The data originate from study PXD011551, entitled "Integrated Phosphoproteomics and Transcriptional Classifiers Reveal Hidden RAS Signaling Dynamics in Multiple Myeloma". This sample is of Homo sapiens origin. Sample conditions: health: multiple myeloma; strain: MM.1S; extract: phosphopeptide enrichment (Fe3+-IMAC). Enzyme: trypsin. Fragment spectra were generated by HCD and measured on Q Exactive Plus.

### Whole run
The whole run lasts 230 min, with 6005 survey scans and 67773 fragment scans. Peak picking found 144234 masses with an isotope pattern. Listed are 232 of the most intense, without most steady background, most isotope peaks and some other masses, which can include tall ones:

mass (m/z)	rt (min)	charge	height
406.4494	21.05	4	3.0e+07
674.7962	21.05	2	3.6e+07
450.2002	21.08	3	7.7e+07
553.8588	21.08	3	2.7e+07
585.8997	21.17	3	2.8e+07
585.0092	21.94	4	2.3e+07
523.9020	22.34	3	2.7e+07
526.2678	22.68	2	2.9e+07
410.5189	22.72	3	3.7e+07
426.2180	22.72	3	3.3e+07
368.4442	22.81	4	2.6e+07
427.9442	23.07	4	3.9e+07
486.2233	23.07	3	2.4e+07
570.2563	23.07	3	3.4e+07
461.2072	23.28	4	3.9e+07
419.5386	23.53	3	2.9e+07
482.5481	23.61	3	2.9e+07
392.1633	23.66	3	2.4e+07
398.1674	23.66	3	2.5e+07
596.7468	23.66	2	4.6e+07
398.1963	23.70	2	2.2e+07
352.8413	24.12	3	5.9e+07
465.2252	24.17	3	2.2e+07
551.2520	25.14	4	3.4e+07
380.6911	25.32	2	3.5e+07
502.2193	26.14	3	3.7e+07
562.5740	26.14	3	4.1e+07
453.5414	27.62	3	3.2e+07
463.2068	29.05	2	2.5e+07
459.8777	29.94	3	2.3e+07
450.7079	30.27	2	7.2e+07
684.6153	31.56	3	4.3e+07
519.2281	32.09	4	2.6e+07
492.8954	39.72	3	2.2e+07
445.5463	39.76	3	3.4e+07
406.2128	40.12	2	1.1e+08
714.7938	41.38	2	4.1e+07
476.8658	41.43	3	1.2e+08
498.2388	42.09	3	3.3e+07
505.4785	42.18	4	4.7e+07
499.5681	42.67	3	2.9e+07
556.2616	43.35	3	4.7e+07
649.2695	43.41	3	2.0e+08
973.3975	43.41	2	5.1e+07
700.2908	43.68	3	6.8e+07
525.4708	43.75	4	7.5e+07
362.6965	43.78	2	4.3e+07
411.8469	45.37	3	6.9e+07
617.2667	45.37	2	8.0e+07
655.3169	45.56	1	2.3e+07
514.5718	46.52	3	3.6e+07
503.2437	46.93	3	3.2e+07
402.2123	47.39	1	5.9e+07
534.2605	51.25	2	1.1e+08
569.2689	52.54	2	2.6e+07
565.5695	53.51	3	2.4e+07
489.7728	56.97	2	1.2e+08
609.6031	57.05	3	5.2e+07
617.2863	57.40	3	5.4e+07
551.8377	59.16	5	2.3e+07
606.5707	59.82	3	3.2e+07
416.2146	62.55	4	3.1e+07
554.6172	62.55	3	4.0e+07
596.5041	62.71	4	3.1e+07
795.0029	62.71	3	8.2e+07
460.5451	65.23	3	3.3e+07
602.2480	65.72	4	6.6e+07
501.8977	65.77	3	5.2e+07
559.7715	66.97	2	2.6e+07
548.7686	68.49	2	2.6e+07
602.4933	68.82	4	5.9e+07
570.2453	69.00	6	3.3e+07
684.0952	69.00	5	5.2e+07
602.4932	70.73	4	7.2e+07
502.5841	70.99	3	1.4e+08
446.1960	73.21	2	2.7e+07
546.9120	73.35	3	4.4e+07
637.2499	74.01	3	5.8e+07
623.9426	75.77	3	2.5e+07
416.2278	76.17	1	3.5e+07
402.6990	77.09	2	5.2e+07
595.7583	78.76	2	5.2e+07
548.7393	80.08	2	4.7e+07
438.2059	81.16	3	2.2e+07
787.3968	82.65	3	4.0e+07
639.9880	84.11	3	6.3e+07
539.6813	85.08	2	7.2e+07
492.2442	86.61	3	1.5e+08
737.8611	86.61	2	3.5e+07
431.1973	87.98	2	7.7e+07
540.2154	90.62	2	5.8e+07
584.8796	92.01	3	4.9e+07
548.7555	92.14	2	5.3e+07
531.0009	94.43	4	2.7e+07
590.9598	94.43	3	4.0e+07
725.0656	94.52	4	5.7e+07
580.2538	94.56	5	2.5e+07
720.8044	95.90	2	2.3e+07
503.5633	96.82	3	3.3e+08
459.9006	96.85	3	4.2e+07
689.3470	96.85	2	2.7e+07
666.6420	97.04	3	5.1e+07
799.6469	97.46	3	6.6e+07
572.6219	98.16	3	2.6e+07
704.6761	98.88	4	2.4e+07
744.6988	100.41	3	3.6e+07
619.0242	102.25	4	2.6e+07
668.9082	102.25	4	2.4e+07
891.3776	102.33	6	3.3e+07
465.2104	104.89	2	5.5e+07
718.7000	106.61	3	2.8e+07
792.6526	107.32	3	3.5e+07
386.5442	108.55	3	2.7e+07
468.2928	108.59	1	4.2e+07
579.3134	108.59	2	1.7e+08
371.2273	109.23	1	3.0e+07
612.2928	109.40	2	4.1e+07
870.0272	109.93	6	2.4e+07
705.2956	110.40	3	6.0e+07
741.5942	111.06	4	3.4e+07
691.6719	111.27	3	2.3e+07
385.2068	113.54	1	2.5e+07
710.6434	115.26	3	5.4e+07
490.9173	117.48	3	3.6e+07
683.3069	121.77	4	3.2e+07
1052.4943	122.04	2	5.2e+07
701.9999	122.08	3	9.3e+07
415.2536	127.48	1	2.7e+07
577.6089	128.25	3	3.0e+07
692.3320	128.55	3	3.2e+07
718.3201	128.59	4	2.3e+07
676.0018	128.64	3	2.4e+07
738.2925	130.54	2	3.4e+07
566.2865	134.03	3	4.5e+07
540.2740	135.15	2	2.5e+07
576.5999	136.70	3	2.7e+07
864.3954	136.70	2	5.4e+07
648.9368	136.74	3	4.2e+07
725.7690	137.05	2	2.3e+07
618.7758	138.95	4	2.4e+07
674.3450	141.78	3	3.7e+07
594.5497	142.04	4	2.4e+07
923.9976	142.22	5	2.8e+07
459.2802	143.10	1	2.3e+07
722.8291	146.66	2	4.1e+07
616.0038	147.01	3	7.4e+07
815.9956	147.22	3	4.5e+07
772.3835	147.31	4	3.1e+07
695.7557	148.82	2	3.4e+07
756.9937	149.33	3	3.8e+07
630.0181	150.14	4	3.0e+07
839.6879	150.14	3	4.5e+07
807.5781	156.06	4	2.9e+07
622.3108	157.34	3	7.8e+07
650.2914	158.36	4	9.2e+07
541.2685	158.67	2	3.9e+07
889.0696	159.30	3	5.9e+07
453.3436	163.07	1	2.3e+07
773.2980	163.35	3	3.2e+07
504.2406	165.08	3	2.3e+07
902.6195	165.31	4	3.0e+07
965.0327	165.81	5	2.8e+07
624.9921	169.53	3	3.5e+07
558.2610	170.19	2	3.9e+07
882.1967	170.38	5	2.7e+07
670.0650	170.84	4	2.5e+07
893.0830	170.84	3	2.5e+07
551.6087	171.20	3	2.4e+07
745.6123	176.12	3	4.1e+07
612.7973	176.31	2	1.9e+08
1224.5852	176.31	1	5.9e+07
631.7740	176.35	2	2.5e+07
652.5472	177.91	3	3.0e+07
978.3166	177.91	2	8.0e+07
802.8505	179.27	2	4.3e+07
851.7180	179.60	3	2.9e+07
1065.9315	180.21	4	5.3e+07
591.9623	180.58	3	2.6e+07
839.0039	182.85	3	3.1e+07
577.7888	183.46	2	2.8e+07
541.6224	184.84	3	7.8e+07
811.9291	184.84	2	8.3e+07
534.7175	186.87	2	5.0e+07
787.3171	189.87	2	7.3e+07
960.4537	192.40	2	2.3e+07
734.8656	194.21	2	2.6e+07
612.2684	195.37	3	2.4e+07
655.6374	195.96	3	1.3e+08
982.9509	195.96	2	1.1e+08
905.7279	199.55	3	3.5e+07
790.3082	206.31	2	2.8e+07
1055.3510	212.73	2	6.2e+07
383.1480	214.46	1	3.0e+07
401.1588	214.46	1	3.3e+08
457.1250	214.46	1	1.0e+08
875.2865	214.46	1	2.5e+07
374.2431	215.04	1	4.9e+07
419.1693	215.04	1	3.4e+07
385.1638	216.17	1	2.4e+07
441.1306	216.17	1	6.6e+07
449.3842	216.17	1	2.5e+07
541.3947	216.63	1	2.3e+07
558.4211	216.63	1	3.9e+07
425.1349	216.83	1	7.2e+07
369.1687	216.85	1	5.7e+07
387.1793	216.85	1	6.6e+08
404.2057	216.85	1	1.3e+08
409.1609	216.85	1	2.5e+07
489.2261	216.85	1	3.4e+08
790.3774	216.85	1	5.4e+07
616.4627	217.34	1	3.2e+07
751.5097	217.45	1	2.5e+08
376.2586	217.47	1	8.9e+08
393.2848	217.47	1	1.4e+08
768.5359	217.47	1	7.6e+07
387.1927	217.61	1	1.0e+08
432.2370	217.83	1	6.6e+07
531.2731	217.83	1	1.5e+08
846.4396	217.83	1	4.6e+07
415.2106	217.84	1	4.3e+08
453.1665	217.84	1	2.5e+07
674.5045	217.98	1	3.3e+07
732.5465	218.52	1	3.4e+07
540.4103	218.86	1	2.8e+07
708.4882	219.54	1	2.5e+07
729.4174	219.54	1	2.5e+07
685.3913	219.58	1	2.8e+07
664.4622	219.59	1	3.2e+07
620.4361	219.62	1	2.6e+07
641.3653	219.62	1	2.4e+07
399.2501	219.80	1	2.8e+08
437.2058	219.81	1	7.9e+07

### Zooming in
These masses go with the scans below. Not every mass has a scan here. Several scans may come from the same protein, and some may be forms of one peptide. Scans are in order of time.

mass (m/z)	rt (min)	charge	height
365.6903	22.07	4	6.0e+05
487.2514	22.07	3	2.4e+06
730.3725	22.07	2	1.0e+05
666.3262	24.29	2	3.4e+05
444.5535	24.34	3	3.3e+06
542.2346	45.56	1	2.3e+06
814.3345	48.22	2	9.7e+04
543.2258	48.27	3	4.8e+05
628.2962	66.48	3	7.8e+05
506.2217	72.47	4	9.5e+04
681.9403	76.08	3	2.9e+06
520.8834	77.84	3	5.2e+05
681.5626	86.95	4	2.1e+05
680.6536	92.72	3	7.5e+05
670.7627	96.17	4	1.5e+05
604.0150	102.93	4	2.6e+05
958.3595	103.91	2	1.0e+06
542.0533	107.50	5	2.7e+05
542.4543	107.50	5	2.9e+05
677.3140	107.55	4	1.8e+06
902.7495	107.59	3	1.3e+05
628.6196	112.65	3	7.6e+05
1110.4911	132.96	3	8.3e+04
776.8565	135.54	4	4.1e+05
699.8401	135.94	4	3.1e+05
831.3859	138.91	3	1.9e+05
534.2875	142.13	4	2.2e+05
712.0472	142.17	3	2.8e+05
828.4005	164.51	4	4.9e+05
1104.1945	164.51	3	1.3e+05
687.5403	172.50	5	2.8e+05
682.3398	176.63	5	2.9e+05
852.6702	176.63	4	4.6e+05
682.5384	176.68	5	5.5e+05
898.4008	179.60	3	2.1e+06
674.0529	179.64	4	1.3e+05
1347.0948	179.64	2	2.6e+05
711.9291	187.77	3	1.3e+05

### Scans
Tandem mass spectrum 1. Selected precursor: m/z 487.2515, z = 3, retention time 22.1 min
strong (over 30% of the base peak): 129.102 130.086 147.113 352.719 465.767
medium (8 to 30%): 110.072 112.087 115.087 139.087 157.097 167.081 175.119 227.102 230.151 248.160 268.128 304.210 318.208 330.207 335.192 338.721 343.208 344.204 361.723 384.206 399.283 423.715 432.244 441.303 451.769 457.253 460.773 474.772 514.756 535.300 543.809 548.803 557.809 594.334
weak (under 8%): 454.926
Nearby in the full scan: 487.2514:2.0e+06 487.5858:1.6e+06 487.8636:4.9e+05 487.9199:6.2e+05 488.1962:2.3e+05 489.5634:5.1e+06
Fragment ions: 147.113 [y1 +K], 248.160 [y2 +T], 335.192 [y3 +S], 432.244 [y4 +P], 441.303 [b3 +KRR], 318.208 [b5^2 +PP], 514.756 [b8^2 +S(ph)PE], 129.102 [y1-H2O], 130.086 [y1-NH3], 230.151 [y2-H2O], 352.719 [b6-H3PO4^2], 465.767 [b8-H3PO4^2], 557.809 [b10-H3PO4^2], 227.102 [internal PE], 112.087 [R-NH3 immonium]
Likeliest peptide: KRRPPS(ph)PEPSTK, 0.99

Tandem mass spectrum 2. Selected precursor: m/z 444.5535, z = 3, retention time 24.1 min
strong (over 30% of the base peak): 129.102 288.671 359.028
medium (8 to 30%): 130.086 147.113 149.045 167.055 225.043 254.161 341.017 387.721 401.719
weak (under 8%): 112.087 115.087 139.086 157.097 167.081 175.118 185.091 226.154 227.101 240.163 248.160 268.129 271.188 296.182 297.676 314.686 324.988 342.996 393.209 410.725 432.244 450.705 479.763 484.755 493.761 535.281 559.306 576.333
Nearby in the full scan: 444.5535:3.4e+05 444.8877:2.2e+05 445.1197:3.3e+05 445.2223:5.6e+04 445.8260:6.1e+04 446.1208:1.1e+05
Against scan 1, the neutral mass is about 128.09 Da lighter. Shared peaks include scan 1's y1, y2 and y4. Moved by the same mass, divided by the ion's charge: scan 1's b5^2 to 254.161 (b4^2 here), b8^2 to 450.705 (b7^2 here).
Fragment ions: 147.113 [y1 +K], 248.160 [y2 +T], 432.244 [y4 +PS], 254.161 [b4^2], 450.705 [b7^2 +S(ph)PE], 129.102 [y1-H2O], 130.086 [y1-NH3], 296.182 [b2-NH3], 576.333 [b5-H3PO4], 288.671 [b5-H3PO4^2], 401.719 [b7-H3PO4^2], 493.761 [b9-H3PO4^2], 112.087 [R-NH3 immonium]
Likeliest peptide: RRPPS(ph)PEPSTK, 0.99

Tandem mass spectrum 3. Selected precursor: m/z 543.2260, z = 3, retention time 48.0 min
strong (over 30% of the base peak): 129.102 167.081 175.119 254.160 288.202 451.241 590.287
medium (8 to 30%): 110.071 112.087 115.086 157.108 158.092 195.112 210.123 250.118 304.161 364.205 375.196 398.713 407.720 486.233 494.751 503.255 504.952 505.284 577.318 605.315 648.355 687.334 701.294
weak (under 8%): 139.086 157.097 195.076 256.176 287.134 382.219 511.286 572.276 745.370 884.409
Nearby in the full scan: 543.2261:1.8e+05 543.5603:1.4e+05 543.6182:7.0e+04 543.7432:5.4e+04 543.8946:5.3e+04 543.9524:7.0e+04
Fragment ions: 175.119 [y1 +R], 304.161 [y2 +E], 375.196 [y3 +A], 503.255 [y4 +Q], 590.287 [y5 +S], 687.334 [y6 +P], 254.160 [b2 +RP], 382.219 [b3 +Q], 157.108 [y1-H2O], 158.092 [y1-NH3], 287.134 [y2-NH3], 486.233 [y4-NH3], 572.276 [y5-H2O], 884.409 [y9-H3PO4], 364.205 [b3-H2O], 451.241 [b4-H3PO4], 605.315 [b6-H3PO4], 112.087 [R-NH3 immonium]
Likeliest peptide: RPQS(ph)PGAS(ph)PSQAER, 0.99

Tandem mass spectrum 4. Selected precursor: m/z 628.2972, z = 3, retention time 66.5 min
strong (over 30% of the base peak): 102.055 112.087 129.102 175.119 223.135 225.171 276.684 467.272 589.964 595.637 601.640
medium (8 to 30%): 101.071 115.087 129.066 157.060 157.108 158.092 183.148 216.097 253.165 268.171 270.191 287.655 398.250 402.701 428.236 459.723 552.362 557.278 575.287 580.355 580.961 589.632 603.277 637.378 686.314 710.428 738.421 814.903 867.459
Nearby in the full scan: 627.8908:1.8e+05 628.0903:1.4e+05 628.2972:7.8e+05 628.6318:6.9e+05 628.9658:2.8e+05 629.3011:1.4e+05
Fragment ions: 175.119 [y1 +R], 223.135 [y3^2 +NR], 287.655 [y4^2 +E], 402.701 [y6^2 +TE], 459.723 [y7^2 +N], 603.277 [y10^2 +GTE], 270.191 [b2 +RL], 398.250 [b3 +Q], 157.108 [y1-H2O], 158.092 [y1-NH3], 428.236 [y3-NH3], 557.278 [y4-NH3], 686.314 [y5-NH3], 814.903 [y14-H3PO4^2], 253.165 [b2-NH3], 467.272 [b4-H3PO4], 580.355 [b5-H3PO4], 637.378 [b6-H3PO4], 738.421 [b7-H3PO4], 867.459 [b8-H3PO4], 595.637 [precursor-H3PO4^3], 216.097 [internal NT], 101.071 [Q immonium], 102.055 [E immonium], 112.087 [R-NH3 immonium]
Likeliest peptide: RLQS(ph)IGTENTEENRR, 0.99

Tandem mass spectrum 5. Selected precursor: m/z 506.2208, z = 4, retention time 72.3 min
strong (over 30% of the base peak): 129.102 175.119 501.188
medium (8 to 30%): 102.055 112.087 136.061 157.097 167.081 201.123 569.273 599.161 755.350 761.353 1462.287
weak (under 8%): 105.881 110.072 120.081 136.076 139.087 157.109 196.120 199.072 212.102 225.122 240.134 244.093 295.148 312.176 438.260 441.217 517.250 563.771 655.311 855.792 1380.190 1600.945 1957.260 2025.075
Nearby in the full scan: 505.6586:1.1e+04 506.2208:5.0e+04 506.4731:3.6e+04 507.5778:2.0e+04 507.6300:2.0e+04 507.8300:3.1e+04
Fragment ions: 175.119 [y1 +R], 312.176 [y2 +H], 441.217 [y3 +E], 569.273 [y4 +Q], 755.350 [y5 +W], 563.771 [y8^2 +NEK], 599.161 [b4], 157.109 [y1-H2O], 295.148 [y2-NH3], 655.311 [y10-NH3^2], 761.353 [y12-NH3^2], 501.188 [b4-H3PO4], 201.123 [internal SL], 244.093 [internal NE], 102.055 [E immonium], 110.072 [H immonium], 112.087 [R-NH3 immonium]
Likeliest peptide: RC(cam)S(ph)DPSLNEKWQEHR, 0.98

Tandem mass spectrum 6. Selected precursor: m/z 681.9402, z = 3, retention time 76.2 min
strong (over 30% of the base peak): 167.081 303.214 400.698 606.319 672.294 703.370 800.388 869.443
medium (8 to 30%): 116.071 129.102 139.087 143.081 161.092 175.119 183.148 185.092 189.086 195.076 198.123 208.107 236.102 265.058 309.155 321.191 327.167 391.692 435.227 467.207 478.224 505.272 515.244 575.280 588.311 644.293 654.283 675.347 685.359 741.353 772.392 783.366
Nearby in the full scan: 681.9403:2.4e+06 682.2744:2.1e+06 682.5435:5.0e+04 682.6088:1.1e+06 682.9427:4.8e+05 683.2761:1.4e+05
Fragment ions: 303.214 [y2 +RK], 505.272 [y4 +SD], 606.319 [y5 +T], 703.370 [y6 +P], 189.086 [b2 +TS], 129.102 [y1-H2O], 588.311 [y5-H2O], 685.359 [y6-H2O], 772.392 [y7-H3PO4], 869.443 [y8-H3PO4], 435.227 [y8-H3PO4^2], 515.244 [b5-H3PO4], 161.092 [a2]
Likeliest peptide: TSS(ph)KESS(ph)PIPS(ph)PTSDRK, 0.40; else TSSKES(ph)S(ph)PIPS(ph)PTSDRK, 0.35; else TSS(ph)KES(ph)SPIPS(ph)PTSDRK, 0.10
The peaks do not settle the modification site.

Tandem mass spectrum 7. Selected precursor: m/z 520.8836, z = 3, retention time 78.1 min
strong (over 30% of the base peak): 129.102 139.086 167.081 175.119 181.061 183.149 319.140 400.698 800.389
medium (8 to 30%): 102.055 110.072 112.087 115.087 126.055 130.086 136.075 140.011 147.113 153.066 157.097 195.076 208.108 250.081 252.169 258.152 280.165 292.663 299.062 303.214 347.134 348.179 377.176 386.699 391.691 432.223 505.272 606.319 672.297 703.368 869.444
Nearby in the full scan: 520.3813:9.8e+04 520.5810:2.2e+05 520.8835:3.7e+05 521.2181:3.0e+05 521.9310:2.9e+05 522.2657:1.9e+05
Fragment ions: 147.113 [y1 +K], 303.214 [y2 +R], 505.272 [y4 +SD], 606.319 [y5 +T], 703.368 [y6 +P], 129.102 [y1-H2O], 130.086 [y1-NH3], 386.699 [y7-H3PO4^2], 869.444 [y8-H3PO4], 102.055 [a1], 112.087 [R-NH3 immonium]
Likeliest peptide: ESS(ph)PIPS(ph)PTSDRK, 0.75; else ES(ph)SPIPS(ph)PTSDRK, 0.25
The peaks do not settle the modification site.

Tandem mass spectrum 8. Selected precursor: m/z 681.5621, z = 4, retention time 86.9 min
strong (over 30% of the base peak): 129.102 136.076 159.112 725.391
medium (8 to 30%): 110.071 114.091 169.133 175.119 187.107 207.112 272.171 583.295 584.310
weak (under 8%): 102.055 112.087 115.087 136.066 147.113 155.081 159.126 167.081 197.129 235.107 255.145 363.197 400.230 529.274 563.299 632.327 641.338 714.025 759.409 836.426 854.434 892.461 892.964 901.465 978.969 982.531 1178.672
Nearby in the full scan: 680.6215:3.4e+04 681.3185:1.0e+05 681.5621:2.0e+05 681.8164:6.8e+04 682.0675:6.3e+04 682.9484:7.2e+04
Fragment ions: 175.119 [y1 +R], 272.171 [y2 +P], 400.230 [y3 +Q], 529.274 [y4 +E], 725.391 [y6 +PV], 363.197 [y6^2], 854.434 [y7 +E], 982.531 [y8 +K], 187.107 [b2 +SV], 255.145 [y2-NH3], 836.426 [y7-H2O], 759.409 [y13-H3PO4^2], 892.461 [y15-H3PO4^2], 159.112 [a2], 169.133 [internal PV-CO], 197.129 [internal PV], 207.112 [internal YA-CO], 235.107 [internal YA], 102.055 [E immonium], 110.071 [H immonium], 112.087 [R-NH3 immonium], 136.076 [Y immonium], 892.964 [y15-H3PO4^2 iso1]
Likeliest peptide: SVYATM(ox)GDHENRS(ph)PVKEPVEQPR picked at isotope +1, 0.90; else SVY(ph)ATM(ox)GDHENRSPVKEPVEQPR picked at isotope +1, 0.05
The peaks do not settle the modification site.

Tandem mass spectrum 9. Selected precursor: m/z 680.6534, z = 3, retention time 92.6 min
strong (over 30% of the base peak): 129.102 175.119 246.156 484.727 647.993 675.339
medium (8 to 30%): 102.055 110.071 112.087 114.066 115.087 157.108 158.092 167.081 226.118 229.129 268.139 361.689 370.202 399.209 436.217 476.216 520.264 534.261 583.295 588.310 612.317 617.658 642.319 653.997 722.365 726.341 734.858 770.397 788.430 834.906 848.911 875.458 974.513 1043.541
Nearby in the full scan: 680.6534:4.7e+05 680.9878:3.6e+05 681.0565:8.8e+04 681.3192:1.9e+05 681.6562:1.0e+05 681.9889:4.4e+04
Fragment ions: 175.119 [y1 +R], 246.156 [y2 +A], 588.310 [y5 +NVE], 675.339 [y6 +S], 788.430 [y7 +L], 875.458 [y8 +S], 399.209 [b3 +RQN], 583.295 [b5 +PS], 370.202 [b6^2 +R], 157.108 [y1-H2O], 158.092 [y1-NH3], 229.129 [y2-NH3], 1043.541 [y10-H3PO4], 268.139 [b2-NH3], 722.365 [b6-NH3], 361.689 [b6-NH3^2], 484.727 [b8-H3PO4^2], 534.261 [b9-H3PO4^2], 734.858 [b13-H3PO4^2], 848.911 [b15-H3PO4^2], 647.993 [precursor-H3PO4^3], 102.055 [E immonium], 112.087 [R-NH3 immonium]
Likeliest peptide: RQNPSRC(cam)S(ph)VSLSNVEAR, 0.98

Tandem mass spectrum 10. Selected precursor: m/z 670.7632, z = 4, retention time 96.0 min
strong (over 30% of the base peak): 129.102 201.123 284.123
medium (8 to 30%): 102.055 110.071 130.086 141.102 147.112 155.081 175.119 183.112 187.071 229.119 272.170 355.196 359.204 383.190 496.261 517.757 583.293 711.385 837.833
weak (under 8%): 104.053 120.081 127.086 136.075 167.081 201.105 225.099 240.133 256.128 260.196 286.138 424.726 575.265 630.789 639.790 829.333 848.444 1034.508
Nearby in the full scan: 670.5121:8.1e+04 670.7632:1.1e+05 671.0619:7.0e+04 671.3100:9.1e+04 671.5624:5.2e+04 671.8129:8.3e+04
Fragment ions: 175.119 [y1 +R], 272.170 [y2 +P], 359.204 [y3 +S], 496.261 [y4 +H], 583.293 [y5 +S], 711.385 [y6 +K], 848.444 [y7 +H], 424.726 [y7^2], 1034.508 [y9 +GE], 517.757 [y9^2], 575.265 [y10^2 +D], 639.790 [y11^2 +E], 229.119 [b2 +DL], 630.789 [y11-H2O^2], 201.123 [a2], 127.086 [internal PG-CO], 155.081 [internal PG], 187.071 [internal GE], 225.099 [internal SH], 284.123 [internal EPG], 286.138 [internal GEV], 383.190 [internal PGEV], 102.055 [E immonium], 110.071 [H immonium]
Likeliest peptide: DLEPGEVPS(ph)DS(ph)DEDGEHKSHSPR picked at isotope +1, 0.99

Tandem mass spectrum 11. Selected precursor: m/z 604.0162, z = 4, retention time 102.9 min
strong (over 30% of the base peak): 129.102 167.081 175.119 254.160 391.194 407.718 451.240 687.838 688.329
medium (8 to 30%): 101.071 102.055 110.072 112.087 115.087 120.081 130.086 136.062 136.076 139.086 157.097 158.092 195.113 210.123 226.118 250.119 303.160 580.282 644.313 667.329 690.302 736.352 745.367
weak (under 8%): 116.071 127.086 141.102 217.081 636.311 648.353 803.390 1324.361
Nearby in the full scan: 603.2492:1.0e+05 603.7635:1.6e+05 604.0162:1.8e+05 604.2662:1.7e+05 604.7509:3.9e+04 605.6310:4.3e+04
Fragment ions: 175.119 [y1 +R], 391.194 [y3 +SE], 690.302 [y6 +PSD], 803.390 [y7 +L], 580.282 [y10^2 +AER], 644.313 [y11^2 +Q], 687.838 [y12^2 +S], 736.352 [y13^2 +P], 254.160 [b2 +RP], 158.092 [y1-NH3], 451.240 [b4-H3PO4], 303.160 [b6-H3PO4^2], 217.081 [internal SE], 226.118 [internal PQ], 101.071 [Q immonium], 102.055 [E immonium], 112.087 [R-NH3 immonium]
Likeliest peptide: RPQS(ph)PGAS(ph)PSQAERLPSDSER picked at isotope +1, 0.98

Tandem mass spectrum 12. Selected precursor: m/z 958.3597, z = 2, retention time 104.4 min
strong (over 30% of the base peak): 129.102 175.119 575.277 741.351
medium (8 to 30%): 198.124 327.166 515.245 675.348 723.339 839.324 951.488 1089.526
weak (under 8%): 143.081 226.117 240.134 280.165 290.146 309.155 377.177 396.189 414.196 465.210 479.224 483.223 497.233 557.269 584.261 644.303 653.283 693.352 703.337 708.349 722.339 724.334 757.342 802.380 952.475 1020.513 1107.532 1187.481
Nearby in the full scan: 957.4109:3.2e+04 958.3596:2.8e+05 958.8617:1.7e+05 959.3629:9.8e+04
Fragment ions: 175.119 [y1 +R], 290.146 [y2 +D], 377.177 [y3 +S], 575.277 [y5 +PT], 839.324 [y7 +PS(ph)], 557.269 [y5-H2O], 644.303 [y6-H3PO4], 741.351 [y7-H3PO4], 951.488 [y9-H3PO4], 515.245 [b5-H3PO4]
Likeliest peptide: T(ph)SSKESS(ph)PIPS(ph)PTSDR, 0.15; else TSSKES(ph)S(ph)PIPS(ph)PTSDR, 0.10; else TS(ph)SKESS(ph)PIPS(ph)PTSDR, 0.10; else T(ph)SSKES(ph)SPIPS(ph)PTSDR, 0.10
The peaks do not settle the modification site.

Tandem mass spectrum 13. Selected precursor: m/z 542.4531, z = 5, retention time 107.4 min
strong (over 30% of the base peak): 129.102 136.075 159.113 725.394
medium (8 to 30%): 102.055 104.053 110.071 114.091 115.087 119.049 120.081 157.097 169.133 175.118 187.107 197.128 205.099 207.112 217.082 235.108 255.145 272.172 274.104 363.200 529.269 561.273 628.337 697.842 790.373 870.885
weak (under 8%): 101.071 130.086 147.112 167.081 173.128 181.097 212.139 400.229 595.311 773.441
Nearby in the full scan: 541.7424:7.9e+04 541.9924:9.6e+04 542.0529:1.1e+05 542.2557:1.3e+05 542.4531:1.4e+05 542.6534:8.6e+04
Fragment ions: 175.118 [y1 +R], 272.172 [y2 +P], 400.229 [y3 +Q], 529.269 [y4 +E], 628.337 [y5 +V], 725.394 [y6 +P], 363.200 [y6^2], 187.107 [b2 +SV], 255.145 [y2-NH3], 159.113 [a2], 169.133 [internal PV-CO], 197.128 [internal PV], 207.112 [internal YA-CO], 235.108 [internal YA], 101.071 [Q immonium], 102.055 [E immonium], 104.053 [M immonium], 110.071 [H immonium], 136.075 [Y immonium]
Likeliest peptide: SVYATMGDHENRS(ph)PVKEPVEQPR picked at isotope +2, 0.60; else SVYAT(ph)MGDHENRSPVKEPVEQPR picked at isotope +2, 0.15; else SVY(ph)ATMGDHENRSPVKEPVEQPR picked at isotope +2, 0.10
The peaks do not settle the modification site.

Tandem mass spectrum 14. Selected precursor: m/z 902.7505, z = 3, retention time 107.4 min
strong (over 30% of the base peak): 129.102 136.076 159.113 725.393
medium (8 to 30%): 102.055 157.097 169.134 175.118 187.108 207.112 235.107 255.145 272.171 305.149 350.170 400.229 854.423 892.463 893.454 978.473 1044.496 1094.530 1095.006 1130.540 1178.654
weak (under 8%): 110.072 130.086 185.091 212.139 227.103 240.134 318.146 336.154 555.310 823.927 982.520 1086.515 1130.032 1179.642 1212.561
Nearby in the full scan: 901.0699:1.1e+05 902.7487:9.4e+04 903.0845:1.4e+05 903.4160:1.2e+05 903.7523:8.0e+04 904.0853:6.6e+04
Fragment ions: 175.118 [y1 +R], 272.171 [y2 +P], 400.229 [y3 +Q], 725.393 [y6 +PVE], 854.423 [y7 +E], 982.520 [y8 +K], 1178.654 [y10 +PV], 187.108 [b2 +SV], 350.170 [b3 +Y], 255.145 [y2-NH3], 823.927 [y14-H3PO4^2], 892.463 [y15-H3PO4^2], 978.473 [y17-H3PO4^2], 1094.530 [y19-H3PO4^2], 1130.032 [y20-H3PO4^2], 159.113 [a2], 207.112 [internal YA-CO], 227.103 [internal EP], 235.107 [internal YA], 318.146 [internal YAT-H2O], 336.154 [internal YAT], 102.055 [E immonium], 110.072 [H immonium], 136.076 [Y immonium], 1130.540 [y20-H3PO4^2 iso1]
Likeliest peptide: SVYATMGDHENRS(ph)PVKEPVEQPR, 0.99

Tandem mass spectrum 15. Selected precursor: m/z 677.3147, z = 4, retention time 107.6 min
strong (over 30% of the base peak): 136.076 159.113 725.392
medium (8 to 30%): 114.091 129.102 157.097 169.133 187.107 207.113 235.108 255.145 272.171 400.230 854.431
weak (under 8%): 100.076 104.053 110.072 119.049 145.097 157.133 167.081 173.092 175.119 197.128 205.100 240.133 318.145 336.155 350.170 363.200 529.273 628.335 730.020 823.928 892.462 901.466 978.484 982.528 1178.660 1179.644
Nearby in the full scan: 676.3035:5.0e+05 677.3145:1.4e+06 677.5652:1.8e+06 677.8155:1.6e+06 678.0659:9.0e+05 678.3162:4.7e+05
Same neutral mass as scan 14, in a different charge state and at about the same time. The peaks in common include that scan's b3, y1, y2, y3, y6, y7, y8 and y10.
Fragment ions: 175.119 [y1 +R], 272.171 [y2 +P], 400.230 [y3 +Q], 529.273 [y4 +E], 628.335 [y5 +V], 725.392 [y6 +P], 363.200 [y6^2], 854.431 [y7 +E], 982.528 [y8 +K], 1178.660 [y10 +PV], 187.107 [b2 +SV], 350.170 [b3 +Y], 255.145 [y2-NH3], 823.928 [y14-H3PO4^2], 892.462 [y15-H3PO4^2], 978.484 [y17-H3PO4^2], 159.113 [a2], 145.097 [internal AT-CO], 169.133 [internal PV-CO], 173.092 [internal AT], 197.128 [internal PV], 207.113 [internal YA-CO], 235.108 [internal YA], 318.145 [internal YAT-H2O], 336.155 [internal YAT], 104.053 [M immonium], 110.072 [H immonium], 136.076 [Y immonium]
Likeliest peptide: SVYATMGDHENRS(ph)PVKEPVEQPR, 0.99

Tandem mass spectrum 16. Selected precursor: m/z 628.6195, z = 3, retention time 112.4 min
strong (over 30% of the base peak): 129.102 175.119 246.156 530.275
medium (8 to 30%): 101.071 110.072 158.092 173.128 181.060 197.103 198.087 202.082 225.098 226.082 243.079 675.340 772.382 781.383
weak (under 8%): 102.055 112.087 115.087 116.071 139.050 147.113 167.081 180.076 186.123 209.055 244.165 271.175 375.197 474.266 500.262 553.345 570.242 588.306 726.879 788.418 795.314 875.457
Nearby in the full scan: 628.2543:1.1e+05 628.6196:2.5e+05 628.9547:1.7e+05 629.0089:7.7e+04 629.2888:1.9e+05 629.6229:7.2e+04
Against scan 9, this peptide measures about 156.10 Da lighter. Shared peaks include scan 9's y1, y2, y5, y6, y7 and y8.
Fragment ions: 175.119 [y1 +R], 246.156 [y2 +A], 375.197 [y3 +E], 474.266 [y4 +V], 588.306 [y5 +N], 675.340 [y6 +S], 788.418 [y7 +L], 875.457 [y8 +S], 158.092 [y1-NH3], 772.382 [y14-H3PO4^2], 225.098 [b2-H2O], 226.082 [b2-NH3], 101.071 [a1], 102.055 [E immonium], 112.087 [R-NH3 immonium]
Likeliest peptide: QNPSRC(cam)S(ph)VSLSNVEAR, 0.55; else QNPS(ph)RC(cam)SVSLSNVEAR, 0.35; else QNPSRC(cam)SVS(ph)LSNVEAR, 0.05
The peaks do not settle the modification site.

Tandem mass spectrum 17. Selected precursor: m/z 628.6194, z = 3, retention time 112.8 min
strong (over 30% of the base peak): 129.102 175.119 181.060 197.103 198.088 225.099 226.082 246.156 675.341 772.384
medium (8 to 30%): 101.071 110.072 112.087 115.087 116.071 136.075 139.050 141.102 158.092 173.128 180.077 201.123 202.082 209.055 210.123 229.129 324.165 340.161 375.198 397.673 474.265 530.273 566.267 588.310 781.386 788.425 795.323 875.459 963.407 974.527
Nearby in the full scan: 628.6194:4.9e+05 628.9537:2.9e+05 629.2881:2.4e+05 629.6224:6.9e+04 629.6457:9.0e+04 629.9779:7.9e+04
Compared with scan 9, the neutral mass is about 156.10 Da lighter. Recurring here: that scan's y1, y2, y5, y6, y7 and y8.
Fragment ions: 175.119 [y1 +R], 246.156 [y2 +A], 375.198 [y3 +E], 474.265 [y4 +V], 588.310 [y5 +N], 675.341 [y6 +S], 788.425 [y7 +L], 875.459 [y8 +S], 974.527 [y9 +V], 340.161 [b3 +QNP], 158.092 [y1-NH3], 229.129 [y2-NH3], 772.384 [y14-H3PO4^2], 225.099 [b2-H2O], 226.082 [b2-NH3], 566.267 [b5-NH3], 101.071 [a1], 173.128 [internal SL-CO], 201.123 [internal SL], 202.082 [internal SN], 112.087 [R-NH3 immonium]
Likeliest peptide: QNPSRC(cam)S(ph)VSLSNVEAR, 0.85; else QNPS(ph)RC(cam)SVSLSNVEAR, 0.15
The peaks do not settle the modification site.

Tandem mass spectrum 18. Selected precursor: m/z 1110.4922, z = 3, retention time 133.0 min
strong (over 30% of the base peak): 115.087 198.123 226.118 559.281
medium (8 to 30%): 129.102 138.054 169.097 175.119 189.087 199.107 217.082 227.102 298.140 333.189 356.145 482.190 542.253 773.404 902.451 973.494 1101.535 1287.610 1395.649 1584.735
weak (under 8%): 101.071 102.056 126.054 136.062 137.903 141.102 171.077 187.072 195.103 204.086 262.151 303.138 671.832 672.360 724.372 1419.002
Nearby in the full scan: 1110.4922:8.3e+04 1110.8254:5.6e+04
Fragment ions: 175.119 [y1 +R], 262.151 [y2 +S], 333.189 [y3 +A], 559.281 [y5 +PE], 672.360 [y6 +L], 773.404 [y7 +T], 902.451 [y8 +E], 973.494 [y9 +A], 1101.535 [y11 +GA], 1287.610 [y13 +GE], 1584.735 [y16 +PAE], 217.082 [b2 +SE], 542.253 [y5-NH3], 189.087 [a2], 226.118 [internal PAG], 298.140 [internal PAE], 356.145 [internal PEE], 101.071 [Q immonium], 102.056 [E immonium]
Likeliest peptide: SEPQPEEGS(ph)PAGGQKGGAPAEGEGAAETLPEASR picked at isotope +1, 0.85

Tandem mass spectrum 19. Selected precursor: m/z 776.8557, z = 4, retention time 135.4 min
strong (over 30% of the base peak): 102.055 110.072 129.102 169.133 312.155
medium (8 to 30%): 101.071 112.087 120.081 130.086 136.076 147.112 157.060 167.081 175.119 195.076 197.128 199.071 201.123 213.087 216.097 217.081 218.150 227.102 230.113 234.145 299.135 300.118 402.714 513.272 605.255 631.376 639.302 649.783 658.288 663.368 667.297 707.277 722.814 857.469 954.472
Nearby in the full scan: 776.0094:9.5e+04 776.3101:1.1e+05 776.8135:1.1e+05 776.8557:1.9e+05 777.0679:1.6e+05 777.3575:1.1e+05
Fragment ions: 147.112 [y1 +K], 218.150 [y2 +A], 631.376 [y6], 857.469 [y8 +PE], 300.118 [b3 +SDP], 129.102 [y1-H2O], 130.086 [y1-NH3], 201.123 [y2-NH3], 101.071 [Q immonium], 102.055 [E immonium]
Likeliest peptide: SDPVDPDKEPEKEDVSASGPS(ph)PEATQLAK picked at isotope +1, 0.25; else SDPVDPDKEPEKEDVS(ph)ASGPSPEATQLAK picked at isotope +1, 0.15; else SDPVDPDKEPEKEDVSAS(ph)GPSPEATQLAK picked at isotope +1, 0.15
The peaks do not settle the modification site.

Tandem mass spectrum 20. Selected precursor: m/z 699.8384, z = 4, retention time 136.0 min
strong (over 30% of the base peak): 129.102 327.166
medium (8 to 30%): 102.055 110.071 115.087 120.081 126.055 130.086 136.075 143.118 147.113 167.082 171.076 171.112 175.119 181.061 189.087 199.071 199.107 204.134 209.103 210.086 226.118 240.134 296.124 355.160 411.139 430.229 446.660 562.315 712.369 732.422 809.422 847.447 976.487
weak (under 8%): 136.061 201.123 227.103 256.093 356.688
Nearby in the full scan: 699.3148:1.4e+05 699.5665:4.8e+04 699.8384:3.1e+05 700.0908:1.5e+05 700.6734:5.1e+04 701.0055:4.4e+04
Fragment ions: 147.113 [y1 +K], 562.315 [y5], 732.422 [y7 +GL], 847.447 [y8 +D], 976.487 [y9 +E], 129.102 [y1-H2O], 130.086 [y1-NH3], 199.071 [b2-H2O], 256.093 [b3-H2O], 355.160 [b4-H2O], 102.055 [a1], 189.087 [a2]
Likeliest peptide: ESGVVAVS(ph)PEKSESPQKEDGLSSQLK picked at isotope +1, 0.30; else ESGVVAVSPEKSES(ph)PQKEDGLSSQLK picked at isotope +1, 0.20; else ES(ph)GVVAVSPEKSESPQKEDGLSSQLK picked at isotope +1, 0.05
The peaks do not settle the modification site.

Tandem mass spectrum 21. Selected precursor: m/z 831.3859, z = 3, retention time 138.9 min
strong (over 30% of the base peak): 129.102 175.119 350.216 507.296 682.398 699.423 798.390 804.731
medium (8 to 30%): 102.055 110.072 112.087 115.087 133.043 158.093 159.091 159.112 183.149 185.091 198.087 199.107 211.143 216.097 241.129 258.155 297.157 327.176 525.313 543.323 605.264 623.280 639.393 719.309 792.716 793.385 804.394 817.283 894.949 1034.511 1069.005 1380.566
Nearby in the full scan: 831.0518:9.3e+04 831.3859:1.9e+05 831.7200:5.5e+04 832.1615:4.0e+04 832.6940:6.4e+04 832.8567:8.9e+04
Fragment ions: 175.119 [y1 +R], 699.423 [y6], 350.216 [y6^2], 507.296 [y9^2 +NTV], 894.949 [y16^2], 258.155 [b2 +TR], 817.283 [b6], 158.093 [y1-NH3], 682.398 [y6-NH3], 241.129 [b2-NH3], 327.176 [b3-H3PO4], 605.264 [b5-H3PO4], 719.309 [b6-H3PO4], 1380.566 [b12-H3PO4], 798.390 [precursor-H3PO4^3], 183.149 [internal PL-CO], 198.087 [internal NT-H2O], 211.143 [internal PL], 216.097 [internal NT], 525.313 [internal PLASR], 112.087 [R-NH3 immonium], 133.043 [C(cam) immonium]
Likeliest peptide: TRS(ph)YDNLTTAC(cam)DNTVPLASRR picked at isotope +1, 0.90

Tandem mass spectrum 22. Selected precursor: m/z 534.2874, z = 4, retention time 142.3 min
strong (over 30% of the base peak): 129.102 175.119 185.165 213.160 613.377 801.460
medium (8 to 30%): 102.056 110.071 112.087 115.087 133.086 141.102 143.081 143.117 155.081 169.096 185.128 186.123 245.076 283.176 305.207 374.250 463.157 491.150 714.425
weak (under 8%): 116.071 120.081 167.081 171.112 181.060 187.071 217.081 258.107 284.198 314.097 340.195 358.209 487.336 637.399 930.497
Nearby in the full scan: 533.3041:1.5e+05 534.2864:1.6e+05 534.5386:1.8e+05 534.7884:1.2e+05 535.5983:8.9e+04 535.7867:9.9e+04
Fragment ions: 175.119 [y1 +R], 374.250 [y3 +AK], 487.336 [y4 +I], 213.160 [b2 +IV], 284.198 [b3 +A], 613.377 [y6-H3PO4], 714.425 [y7-H3PO4], 801.460 [y8-H3PO4], 930.497 [y9-H3PO4], 185.165 [a2], 115.087 [internal AA-CO], 141.102 [internal AP-CO], 143.081 [internal AA], 143.117 [internal VA-CO], 155.081 [internal PG], 169.096 [internal AP], 171.112 [internal VA], 185.128 [internal LA], 186.123 [internal GK], 187.071 [internal AD], 217.081 [internal ES], 245.076 [internal DE], 258.107 [internal AAD], 283.176 [internal PGK], 340.195 [internal PGKG], 102.056 [E immonium], 112.087 [R-NH3 immonium]
Likeliest peptide: IVAPGKGILAADESTGS(ph)IAKR, 0.85

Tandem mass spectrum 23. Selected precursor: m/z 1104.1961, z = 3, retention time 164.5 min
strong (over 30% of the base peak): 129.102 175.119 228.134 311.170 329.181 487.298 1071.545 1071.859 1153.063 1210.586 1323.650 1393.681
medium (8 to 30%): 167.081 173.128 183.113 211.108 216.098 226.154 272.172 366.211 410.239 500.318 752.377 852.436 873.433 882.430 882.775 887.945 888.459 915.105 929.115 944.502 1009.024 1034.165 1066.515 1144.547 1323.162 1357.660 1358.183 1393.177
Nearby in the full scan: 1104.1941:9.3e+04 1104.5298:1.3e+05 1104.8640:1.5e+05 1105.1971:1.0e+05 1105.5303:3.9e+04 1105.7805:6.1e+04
Fragment ions: 175.119 [y1 +R], 487.298 [y4 +LQA], 873.433 [y8], 752.377 [y15^2], 852.436 [y17^2 +SI], 887.945 [y18^2 +A], 944.502 [y19^2 +L], 1009.024 [y20^2 +E], 1153.063 [y22^2 +C(cam)Q], 1210.586 [y23^2 +D], 1323.162 [y25^2 +PK], 228.134 [b2 +LN], 329.181 [b3 +T], 1144.547 [y22-NH3^2], 1357.660 [y26-H3PO4^2], 1393.177 [y27-H3PO4^2], 211.108 [b2-NH3], 311.170 [b3-H2O], 410.239 [b4-H2O], 1071.545 [precursor-H3PO4^3], 216.098 [internal NT], 226.154 [internal PK], 1393.681 [y27-H3PO4^2 iso1]
Likeliest peptide: LNTVAS(ph)PKDC(cam)QELASISVGSGSRPSSDLQAR, 0.99

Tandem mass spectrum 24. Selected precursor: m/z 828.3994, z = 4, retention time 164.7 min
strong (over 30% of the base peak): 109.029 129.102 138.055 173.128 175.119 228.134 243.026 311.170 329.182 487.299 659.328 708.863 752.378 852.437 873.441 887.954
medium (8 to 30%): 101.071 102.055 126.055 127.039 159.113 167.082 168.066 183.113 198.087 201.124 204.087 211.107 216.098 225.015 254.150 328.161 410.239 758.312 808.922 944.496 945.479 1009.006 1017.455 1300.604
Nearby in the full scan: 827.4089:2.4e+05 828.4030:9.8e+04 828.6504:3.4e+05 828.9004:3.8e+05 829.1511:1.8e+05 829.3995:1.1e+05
The same neutral mass as scan 23, in a different charge state and at about the same time. The peaks in common include scan 23's b3, y1, y4, y8, y15^2, y17^2, y18^2 and y19^2.
Fragment ions: 175.119 [y1 +R], 487.299 [y4 +LQA], 873.441 [y8], 659.328 [y13^2], 708.863 [y14^2 +V], 752.378 [y15^2 +S], 808.922 [y16^2 +I], 852.437 [y17^2 +S], 887.954 [y18^2 +A], 944.496 [y19^2 +L], 228.134 [b2 +LN], 329.182 [b3 +T], 211.107 [b2-NH3], 311.170 [b3-H2O], 410.239 [b4-H2O], 173.128 [internal TV-CO], 183.113 [internal TV-H2O], 198.087 [internal NT-H2O], 201.124 [internal TV], 216.098 [internal NT], 758.312 [internal PKDC(cam)QE], 101.071 [Q immonium], 102.055 [E immonium]
Likeliest peptide: LNTVAS(ph)PKDC(cam)QELASISVGSGSRPSSDLQAR, 0.90

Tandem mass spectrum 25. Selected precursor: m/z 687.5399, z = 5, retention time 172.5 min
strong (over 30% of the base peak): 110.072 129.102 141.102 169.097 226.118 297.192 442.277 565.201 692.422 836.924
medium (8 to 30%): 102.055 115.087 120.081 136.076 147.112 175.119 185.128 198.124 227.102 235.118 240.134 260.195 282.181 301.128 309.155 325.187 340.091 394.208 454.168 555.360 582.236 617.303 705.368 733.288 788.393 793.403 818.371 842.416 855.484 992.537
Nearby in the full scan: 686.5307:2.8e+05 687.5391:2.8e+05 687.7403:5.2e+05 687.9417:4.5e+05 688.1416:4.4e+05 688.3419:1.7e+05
Fragment ions: 175.119 [y1 +R], 442.277 [y4 +PVA], 555.360 [y5 +L], 692.422 [y6 +H], 855.484 [y7 +Y], 992.537 [y8 +H], 788.393 [y13^2], 836.924 [y14^2 +P], 340.091 [b3 +AST(ph)], 565.201 [b5 +PQ], 733.288 [b7 +PA], 141.102 [internal PA-CO], 169.097 [internal PA], 185.128 [internal AL], 198.124 [internal PQ-CO], 226.118 [internal PQ], 227.102 [internal PE], 235.118 [internal HP], 240.134 [internal APA], 282.181 [internal PAL], 301.128 [internal HY], 325.187 [internal PAGV], 394.208 [internal PQPA], 582.236 [internal PPEEE], 102.055 [E immonium], 110.072 [H immonium], 136.076 [Y immonium]
Likeliest peptide: AST(ph)PQPAPAGVPALASQHPPEEEVHYHLPVAR, 0.60; else AS(ph)TPQPAPAGVPALASQHPPEEEVHYHLPVAR, 0.30
The peaks do not settle the modification site.

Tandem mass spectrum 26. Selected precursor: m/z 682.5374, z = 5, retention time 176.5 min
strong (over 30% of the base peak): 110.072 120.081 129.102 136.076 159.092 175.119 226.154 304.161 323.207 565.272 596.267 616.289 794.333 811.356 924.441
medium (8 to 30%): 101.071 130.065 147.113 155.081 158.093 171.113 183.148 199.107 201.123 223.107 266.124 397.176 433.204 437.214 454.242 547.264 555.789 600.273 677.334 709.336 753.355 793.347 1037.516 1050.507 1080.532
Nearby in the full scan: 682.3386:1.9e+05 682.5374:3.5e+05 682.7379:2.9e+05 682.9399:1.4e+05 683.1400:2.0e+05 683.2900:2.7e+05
Fragment ions: 175.119 [y1 +R], 304.161 [y2 +E], 433.204 [y3 +E], 596.267 [y4 +Y], 811.356 [y6 +QS], 924.441 [y7 +L], 1037.516 [y8 +L], 199.107 [b2 +TP], 437.214 [b4 +TH], 565.272 [b5 +Q], 616.289 [b17^3], 753.355 [b21^3], 158.093 [y1-NH3], 793.347 [y6-H2O], 794.333 [y6-NH3], 397.176 [y6-H2O^2], 547.264 [b5-H2O], 555.789 [b11-H3PO4^2], 1080.532 [b21-H3PO4^2], 171.113 [a2], 155.081 [internal PG], 201.123 [internal LS], 226.154 [internal PK], 266.124 [internal HQ], 323.207 [internal PPK], 101.071 [Q immonium], 110.072 [H immonium], 136.076 [Y immonium]
Likeliest peptide: TPTHQPPKPGS(ph)PGRPAC(cam)PLSNLLLQSYEER picked at isotope +1, 0.85

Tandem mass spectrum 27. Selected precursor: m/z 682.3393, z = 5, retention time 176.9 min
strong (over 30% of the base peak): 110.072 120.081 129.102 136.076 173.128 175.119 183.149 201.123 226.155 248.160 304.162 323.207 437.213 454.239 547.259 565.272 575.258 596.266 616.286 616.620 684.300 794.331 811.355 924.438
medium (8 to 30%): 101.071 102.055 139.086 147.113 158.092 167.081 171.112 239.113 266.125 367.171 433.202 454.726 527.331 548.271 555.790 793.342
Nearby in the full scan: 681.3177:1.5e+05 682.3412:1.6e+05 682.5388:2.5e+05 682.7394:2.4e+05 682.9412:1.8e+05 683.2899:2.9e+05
Fragment ions: 175.119 [y1 +R], 304.162 [y2 +E], 433.202 [y3 +E], 596.266 [y4 +Y], 811.355 [y6 +QS], 924.438 [y7 +L], 437.213 [b4], 565.272 [b5 +Q], 616.286 [b17^3], 158.092 [y1-NH3], 793.342 [y6-H2O], 794.331 [y6-NH3], 547.259 [b5-H2O], 555.790 [b11-H3PO4^2], 171.112 [a2], 173.128 [internal LS-CO], 201.123 [internal LS], 226.155 [internal PK], 239.113 [internal TH], 266.125 [internal HQ], 323.207 [internal PPK], 367.171 [internal THQ], 101.071 [Q immonium], 102.055 [E immonium], 110.072 [H immonium], 136.076 [Y immonium], 616.620 [b17^3 iso1]
Likeliest peptide: TPTHQPPKPGS(ph)PGRPAC(cam)PLSNLLLQSYEER, 0.85

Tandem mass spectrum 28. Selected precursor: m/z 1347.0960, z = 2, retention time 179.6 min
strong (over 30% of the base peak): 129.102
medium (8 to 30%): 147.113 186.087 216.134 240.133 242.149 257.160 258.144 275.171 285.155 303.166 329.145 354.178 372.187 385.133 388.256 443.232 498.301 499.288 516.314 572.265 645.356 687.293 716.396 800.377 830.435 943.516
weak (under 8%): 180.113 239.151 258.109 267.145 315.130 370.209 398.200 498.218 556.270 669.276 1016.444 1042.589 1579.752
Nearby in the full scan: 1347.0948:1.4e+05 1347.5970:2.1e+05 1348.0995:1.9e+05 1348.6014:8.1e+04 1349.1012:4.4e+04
Fragment ions: 147.113 [y1 +K], 275.171 [y2 +Q], 388.256 [y3 +L], 516.314 [y4 +Q], 645.356 [y5 +E], 716.396 [y6 +A], 830.435 [y7 +N], 943.516 [y8 +L], 1042.589 [y9 +V], 1579.752 [y14], 303.166 [b3 +SSK], 129.102 [y1-H2O], 257.160 [y2-H2O], 258.144 [y2-NH3], 498.301 [y4-H2O], 499.288 [y4-NH3], 285.155 [b3-H2O], 372.187 [b4-H3PO4], 572.265 [b6-H3PO4], 687.293 [b7-H3PO4], 800.377 [b8-H3PO4], 1016.444 [b10-H3PO4], 186.087 [internal NA], 216.134 [internal SK], 242.149 [internal QL], 258.109 [internal EQ], 315.130 [internal NAE], 329.145 [internal AEQ], 370.209 [internal QLQ]
Likeliest peptide: SSKS(ph)AEDLTDGSYDDVLNAEQLQK, 0.85; else SS(ph)KSAEDLTDGSYDDVLNAEQLQK, 0.10
The peaks do not settle the modification site.

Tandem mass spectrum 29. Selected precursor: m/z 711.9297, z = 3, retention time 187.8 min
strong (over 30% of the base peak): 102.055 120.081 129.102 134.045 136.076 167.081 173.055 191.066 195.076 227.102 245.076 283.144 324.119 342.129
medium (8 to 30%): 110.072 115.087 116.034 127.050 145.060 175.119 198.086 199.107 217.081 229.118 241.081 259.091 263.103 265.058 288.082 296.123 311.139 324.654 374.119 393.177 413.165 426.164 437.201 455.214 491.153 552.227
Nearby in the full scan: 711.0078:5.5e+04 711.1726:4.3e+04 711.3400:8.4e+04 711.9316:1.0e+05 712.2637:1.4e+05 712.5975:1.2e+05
Fragment ions: 134.045 [y1 +D], 191.066 [y2 +G], 311.139 [b2 +YF], 426.164 [b3 +D], 116.034 [y1-H2O], 173.055 [y2-H2O], 288.082 [y3-H2O], 283.144 [a2], 324.119 [internal PED-H2O], 342.129 [internal PED], 374.119 [internal DEE], 413.165 [internal PEDA], 455.214 [internal PELD], 491.153 [internal PS(ph)PE], 102.055 [E immonium], 120.081 [F immonium], 136.076 [Y immonium]
Likeliest peptide: YFDEEEPEDAPS(ph)PELDGD, 0.60

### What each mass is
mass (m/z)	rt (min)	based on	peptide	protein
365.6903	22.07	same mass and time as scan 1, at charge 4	KRRPPS(ph)PEPSTK	SPTBN1
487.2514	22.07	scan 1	KRRPPS(ph)PEPSTK	SPTBN1
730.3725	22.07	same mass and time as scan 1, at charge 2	KRRPPS(ph)PEPSTK	SPTBN1
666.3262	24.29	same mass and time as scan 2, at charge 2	RRPPS(ph)PEPSTK	SPTBN1
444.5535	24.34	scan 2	RRPPS(ph)PEPSTK	SPTBN1
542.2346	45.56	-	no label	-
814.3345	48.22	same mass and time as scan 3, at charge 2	RPQS(ph)PGAS(ph)PSQAER	SPEN
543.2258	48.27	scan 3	RPQS(ph)PGAS(ph)PSQAER	SPEN
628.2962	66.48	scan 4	RLQS(ph)IGTENTEENRR	ALDOA
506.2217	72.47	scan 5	RC(cam)S(ph)DPSLNEKWQEHR	MTMR3
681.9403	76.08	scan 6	TSS(ph)KESS(ph)PIPS(ph)PTSDRK (site uncertain)	SPTBN1
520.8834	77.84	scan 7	ESS(ph)PIPS(ph)PTSDRK (site uncertain)	SPTBN1
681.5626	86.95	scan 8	SVYATM(ox)GDHENRS(ph)PVKEPVEQPR picked at isotope +1 (site uncertain)	SPEN
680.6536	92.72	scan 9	RQNPSRC(cam)S(ph)VSLSNVEAR	PLA2G4A
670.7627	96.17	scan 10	DLEPGEVPS(ph)DS(ph)DEDGEHKSHSPR picked at isotope +1	SPEN
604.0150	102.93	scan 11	RPQS(ph)PGAS(ph)PSQAERLPSDSER picked at isotope +1	SPEN
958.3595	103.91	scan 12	T(ph)SSKESS(ph)PIPS(ph)PTSDR (only a guess)	SPTBN1, if the peptide is right
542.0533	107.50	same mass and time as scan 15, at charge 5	SVYATMGDHENRS(ph)PVKEPVEQPR	SPEN
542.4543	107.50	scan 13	SVYATMGDHENRS(ph)PVKEPVEQPR picked at isotope +2 (site uncertain)	SPEN
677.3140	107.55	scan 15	SVYATMGDHENRS(ph)PVKEPVEQPR	SPEN
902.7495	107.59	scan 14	SVYATMGDHENRS(ph)PVKEPVEQPR	SPEN
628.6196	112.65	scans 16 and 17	QNPSRC(cam)S(ph)VSLSNVEAR (site uncertain)	PLA2G4A
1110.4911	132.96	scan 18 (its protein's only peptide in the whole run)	SEPQPEEGS(ph)PAGGQKGGAPAEGEGAAETLPEASR picked at isotope +1	DNMT3A (rests on one peptide)
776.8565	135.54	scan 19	SDPVDPDKEPEKEDVSASGPS(ph)PEATQLAK picked at isotope +1 (only a guess)	SPEN, if the peptide is right
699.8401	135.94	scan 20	ESGVVAVS(ph)PEKSESPQKEDGLSSQLK picked at isotope +1 (only a guess)	SPEN, if the peptide is right
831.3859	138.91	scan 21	TRS(ph)YDNLTTAC(cam)DNTVPLASRR picked at isotope +1	MTMR3
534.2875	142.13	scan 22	IVAPGKGILAADESTGS(ph)IAKR	ALDOA
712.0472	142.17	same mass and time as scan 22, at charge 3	IVAPGKGILAADESTGS(ph)IAKR	ALDOA
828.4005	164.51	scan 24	LNTVAS(ph)PKDC(cam)QELASISVGSGSRPSSDLQAR	SPEN
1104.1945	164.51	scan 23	LNTVAS(ph)PKDC(cam)QELASISVGSGSRPSSDLQAR	SPEN
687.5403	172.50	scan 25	AST(ph)PQPAPAGVPALASQHPPEEEVHYHLPVAR (site uncertain)	SPEN
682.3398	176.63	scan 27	TPTHQPPKPGS(ph)PGRPAC(cam)PLSNLLLQSYEER	CCDC97
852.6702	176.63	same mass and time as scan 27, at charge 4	TPTHQPPKPGS(ph)PGRPAC(cam)PLSNLLLQSYEER	CCDC97
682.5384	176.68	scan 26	TPTHQPPKPGS(ph)PGRPAC(cam)PLSNLLLQSYEER picked at isotope +1	CCDC97
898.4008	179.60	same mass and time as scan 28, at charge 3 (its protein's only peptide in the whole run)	SSKS(ph)AEDLTDGSYDDVLNAEQLQK (site uncertain)	ARMC10 (or a close relative) (rests on one peptide)
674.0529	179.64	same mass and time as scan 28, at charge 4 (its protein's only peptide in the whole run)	SSKS(ph)AEDLTDGSYDDVLNAEQLQK (site uncertain)	ARMC10 (or a close relative) (rests on one peptide)
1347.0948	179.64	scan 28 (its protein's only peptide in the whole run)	SSKS(ph)AEDLTDGSYDDVLNAEQLQK (site uncertain)	ARMC10 (or a close relative) (rests on one peptide)
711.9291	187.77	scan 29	YFDEEEPEDAPS(ph)PELDGD (uncertain)	CCDC97, if the peptide is right

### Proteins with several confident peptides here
- Scans 1, 2, 6 and 7: 4 peptides of Spectrin beta chain, non-erythrocytic 1 (SPTBN1, Q01082). These scans cover residues 2097-2108 and 2159-2175 of its 2364 residues. Scan 12 may belong here too.
- Scans 3, 8, 10, 11, 13, 14, 15, 23, 24 and 25: 6 peptides of Msx2-interacting protein (SPEN, Q96T58). These scans cover residues 733-753, 1057-1087, 1372-1394, 1906-1928 and 3137-3168 of its 3664 residues. Scans 19 and 20 may belong here too.
- Scans 4 and 22: 2 peptides of Fructose-bisphosphate aldolase A (ALDOA, P04075). These scans cover residues 23-57 of its 364 residues.
- Scans 5 and 21: 2 peptides of Phosphatidylinositol-3,5-bisphosphate 3-phosphatase MTMR3 (MTMR3, Q13615). These scans cover residues 611-645 of its 1198 residues.
- Scans 9, 16 and 17: 2 peptides of Cytosolic phospholipase A2 (PLA2G4A, P47712). These scans cover residues 720-736 of its 749 residues.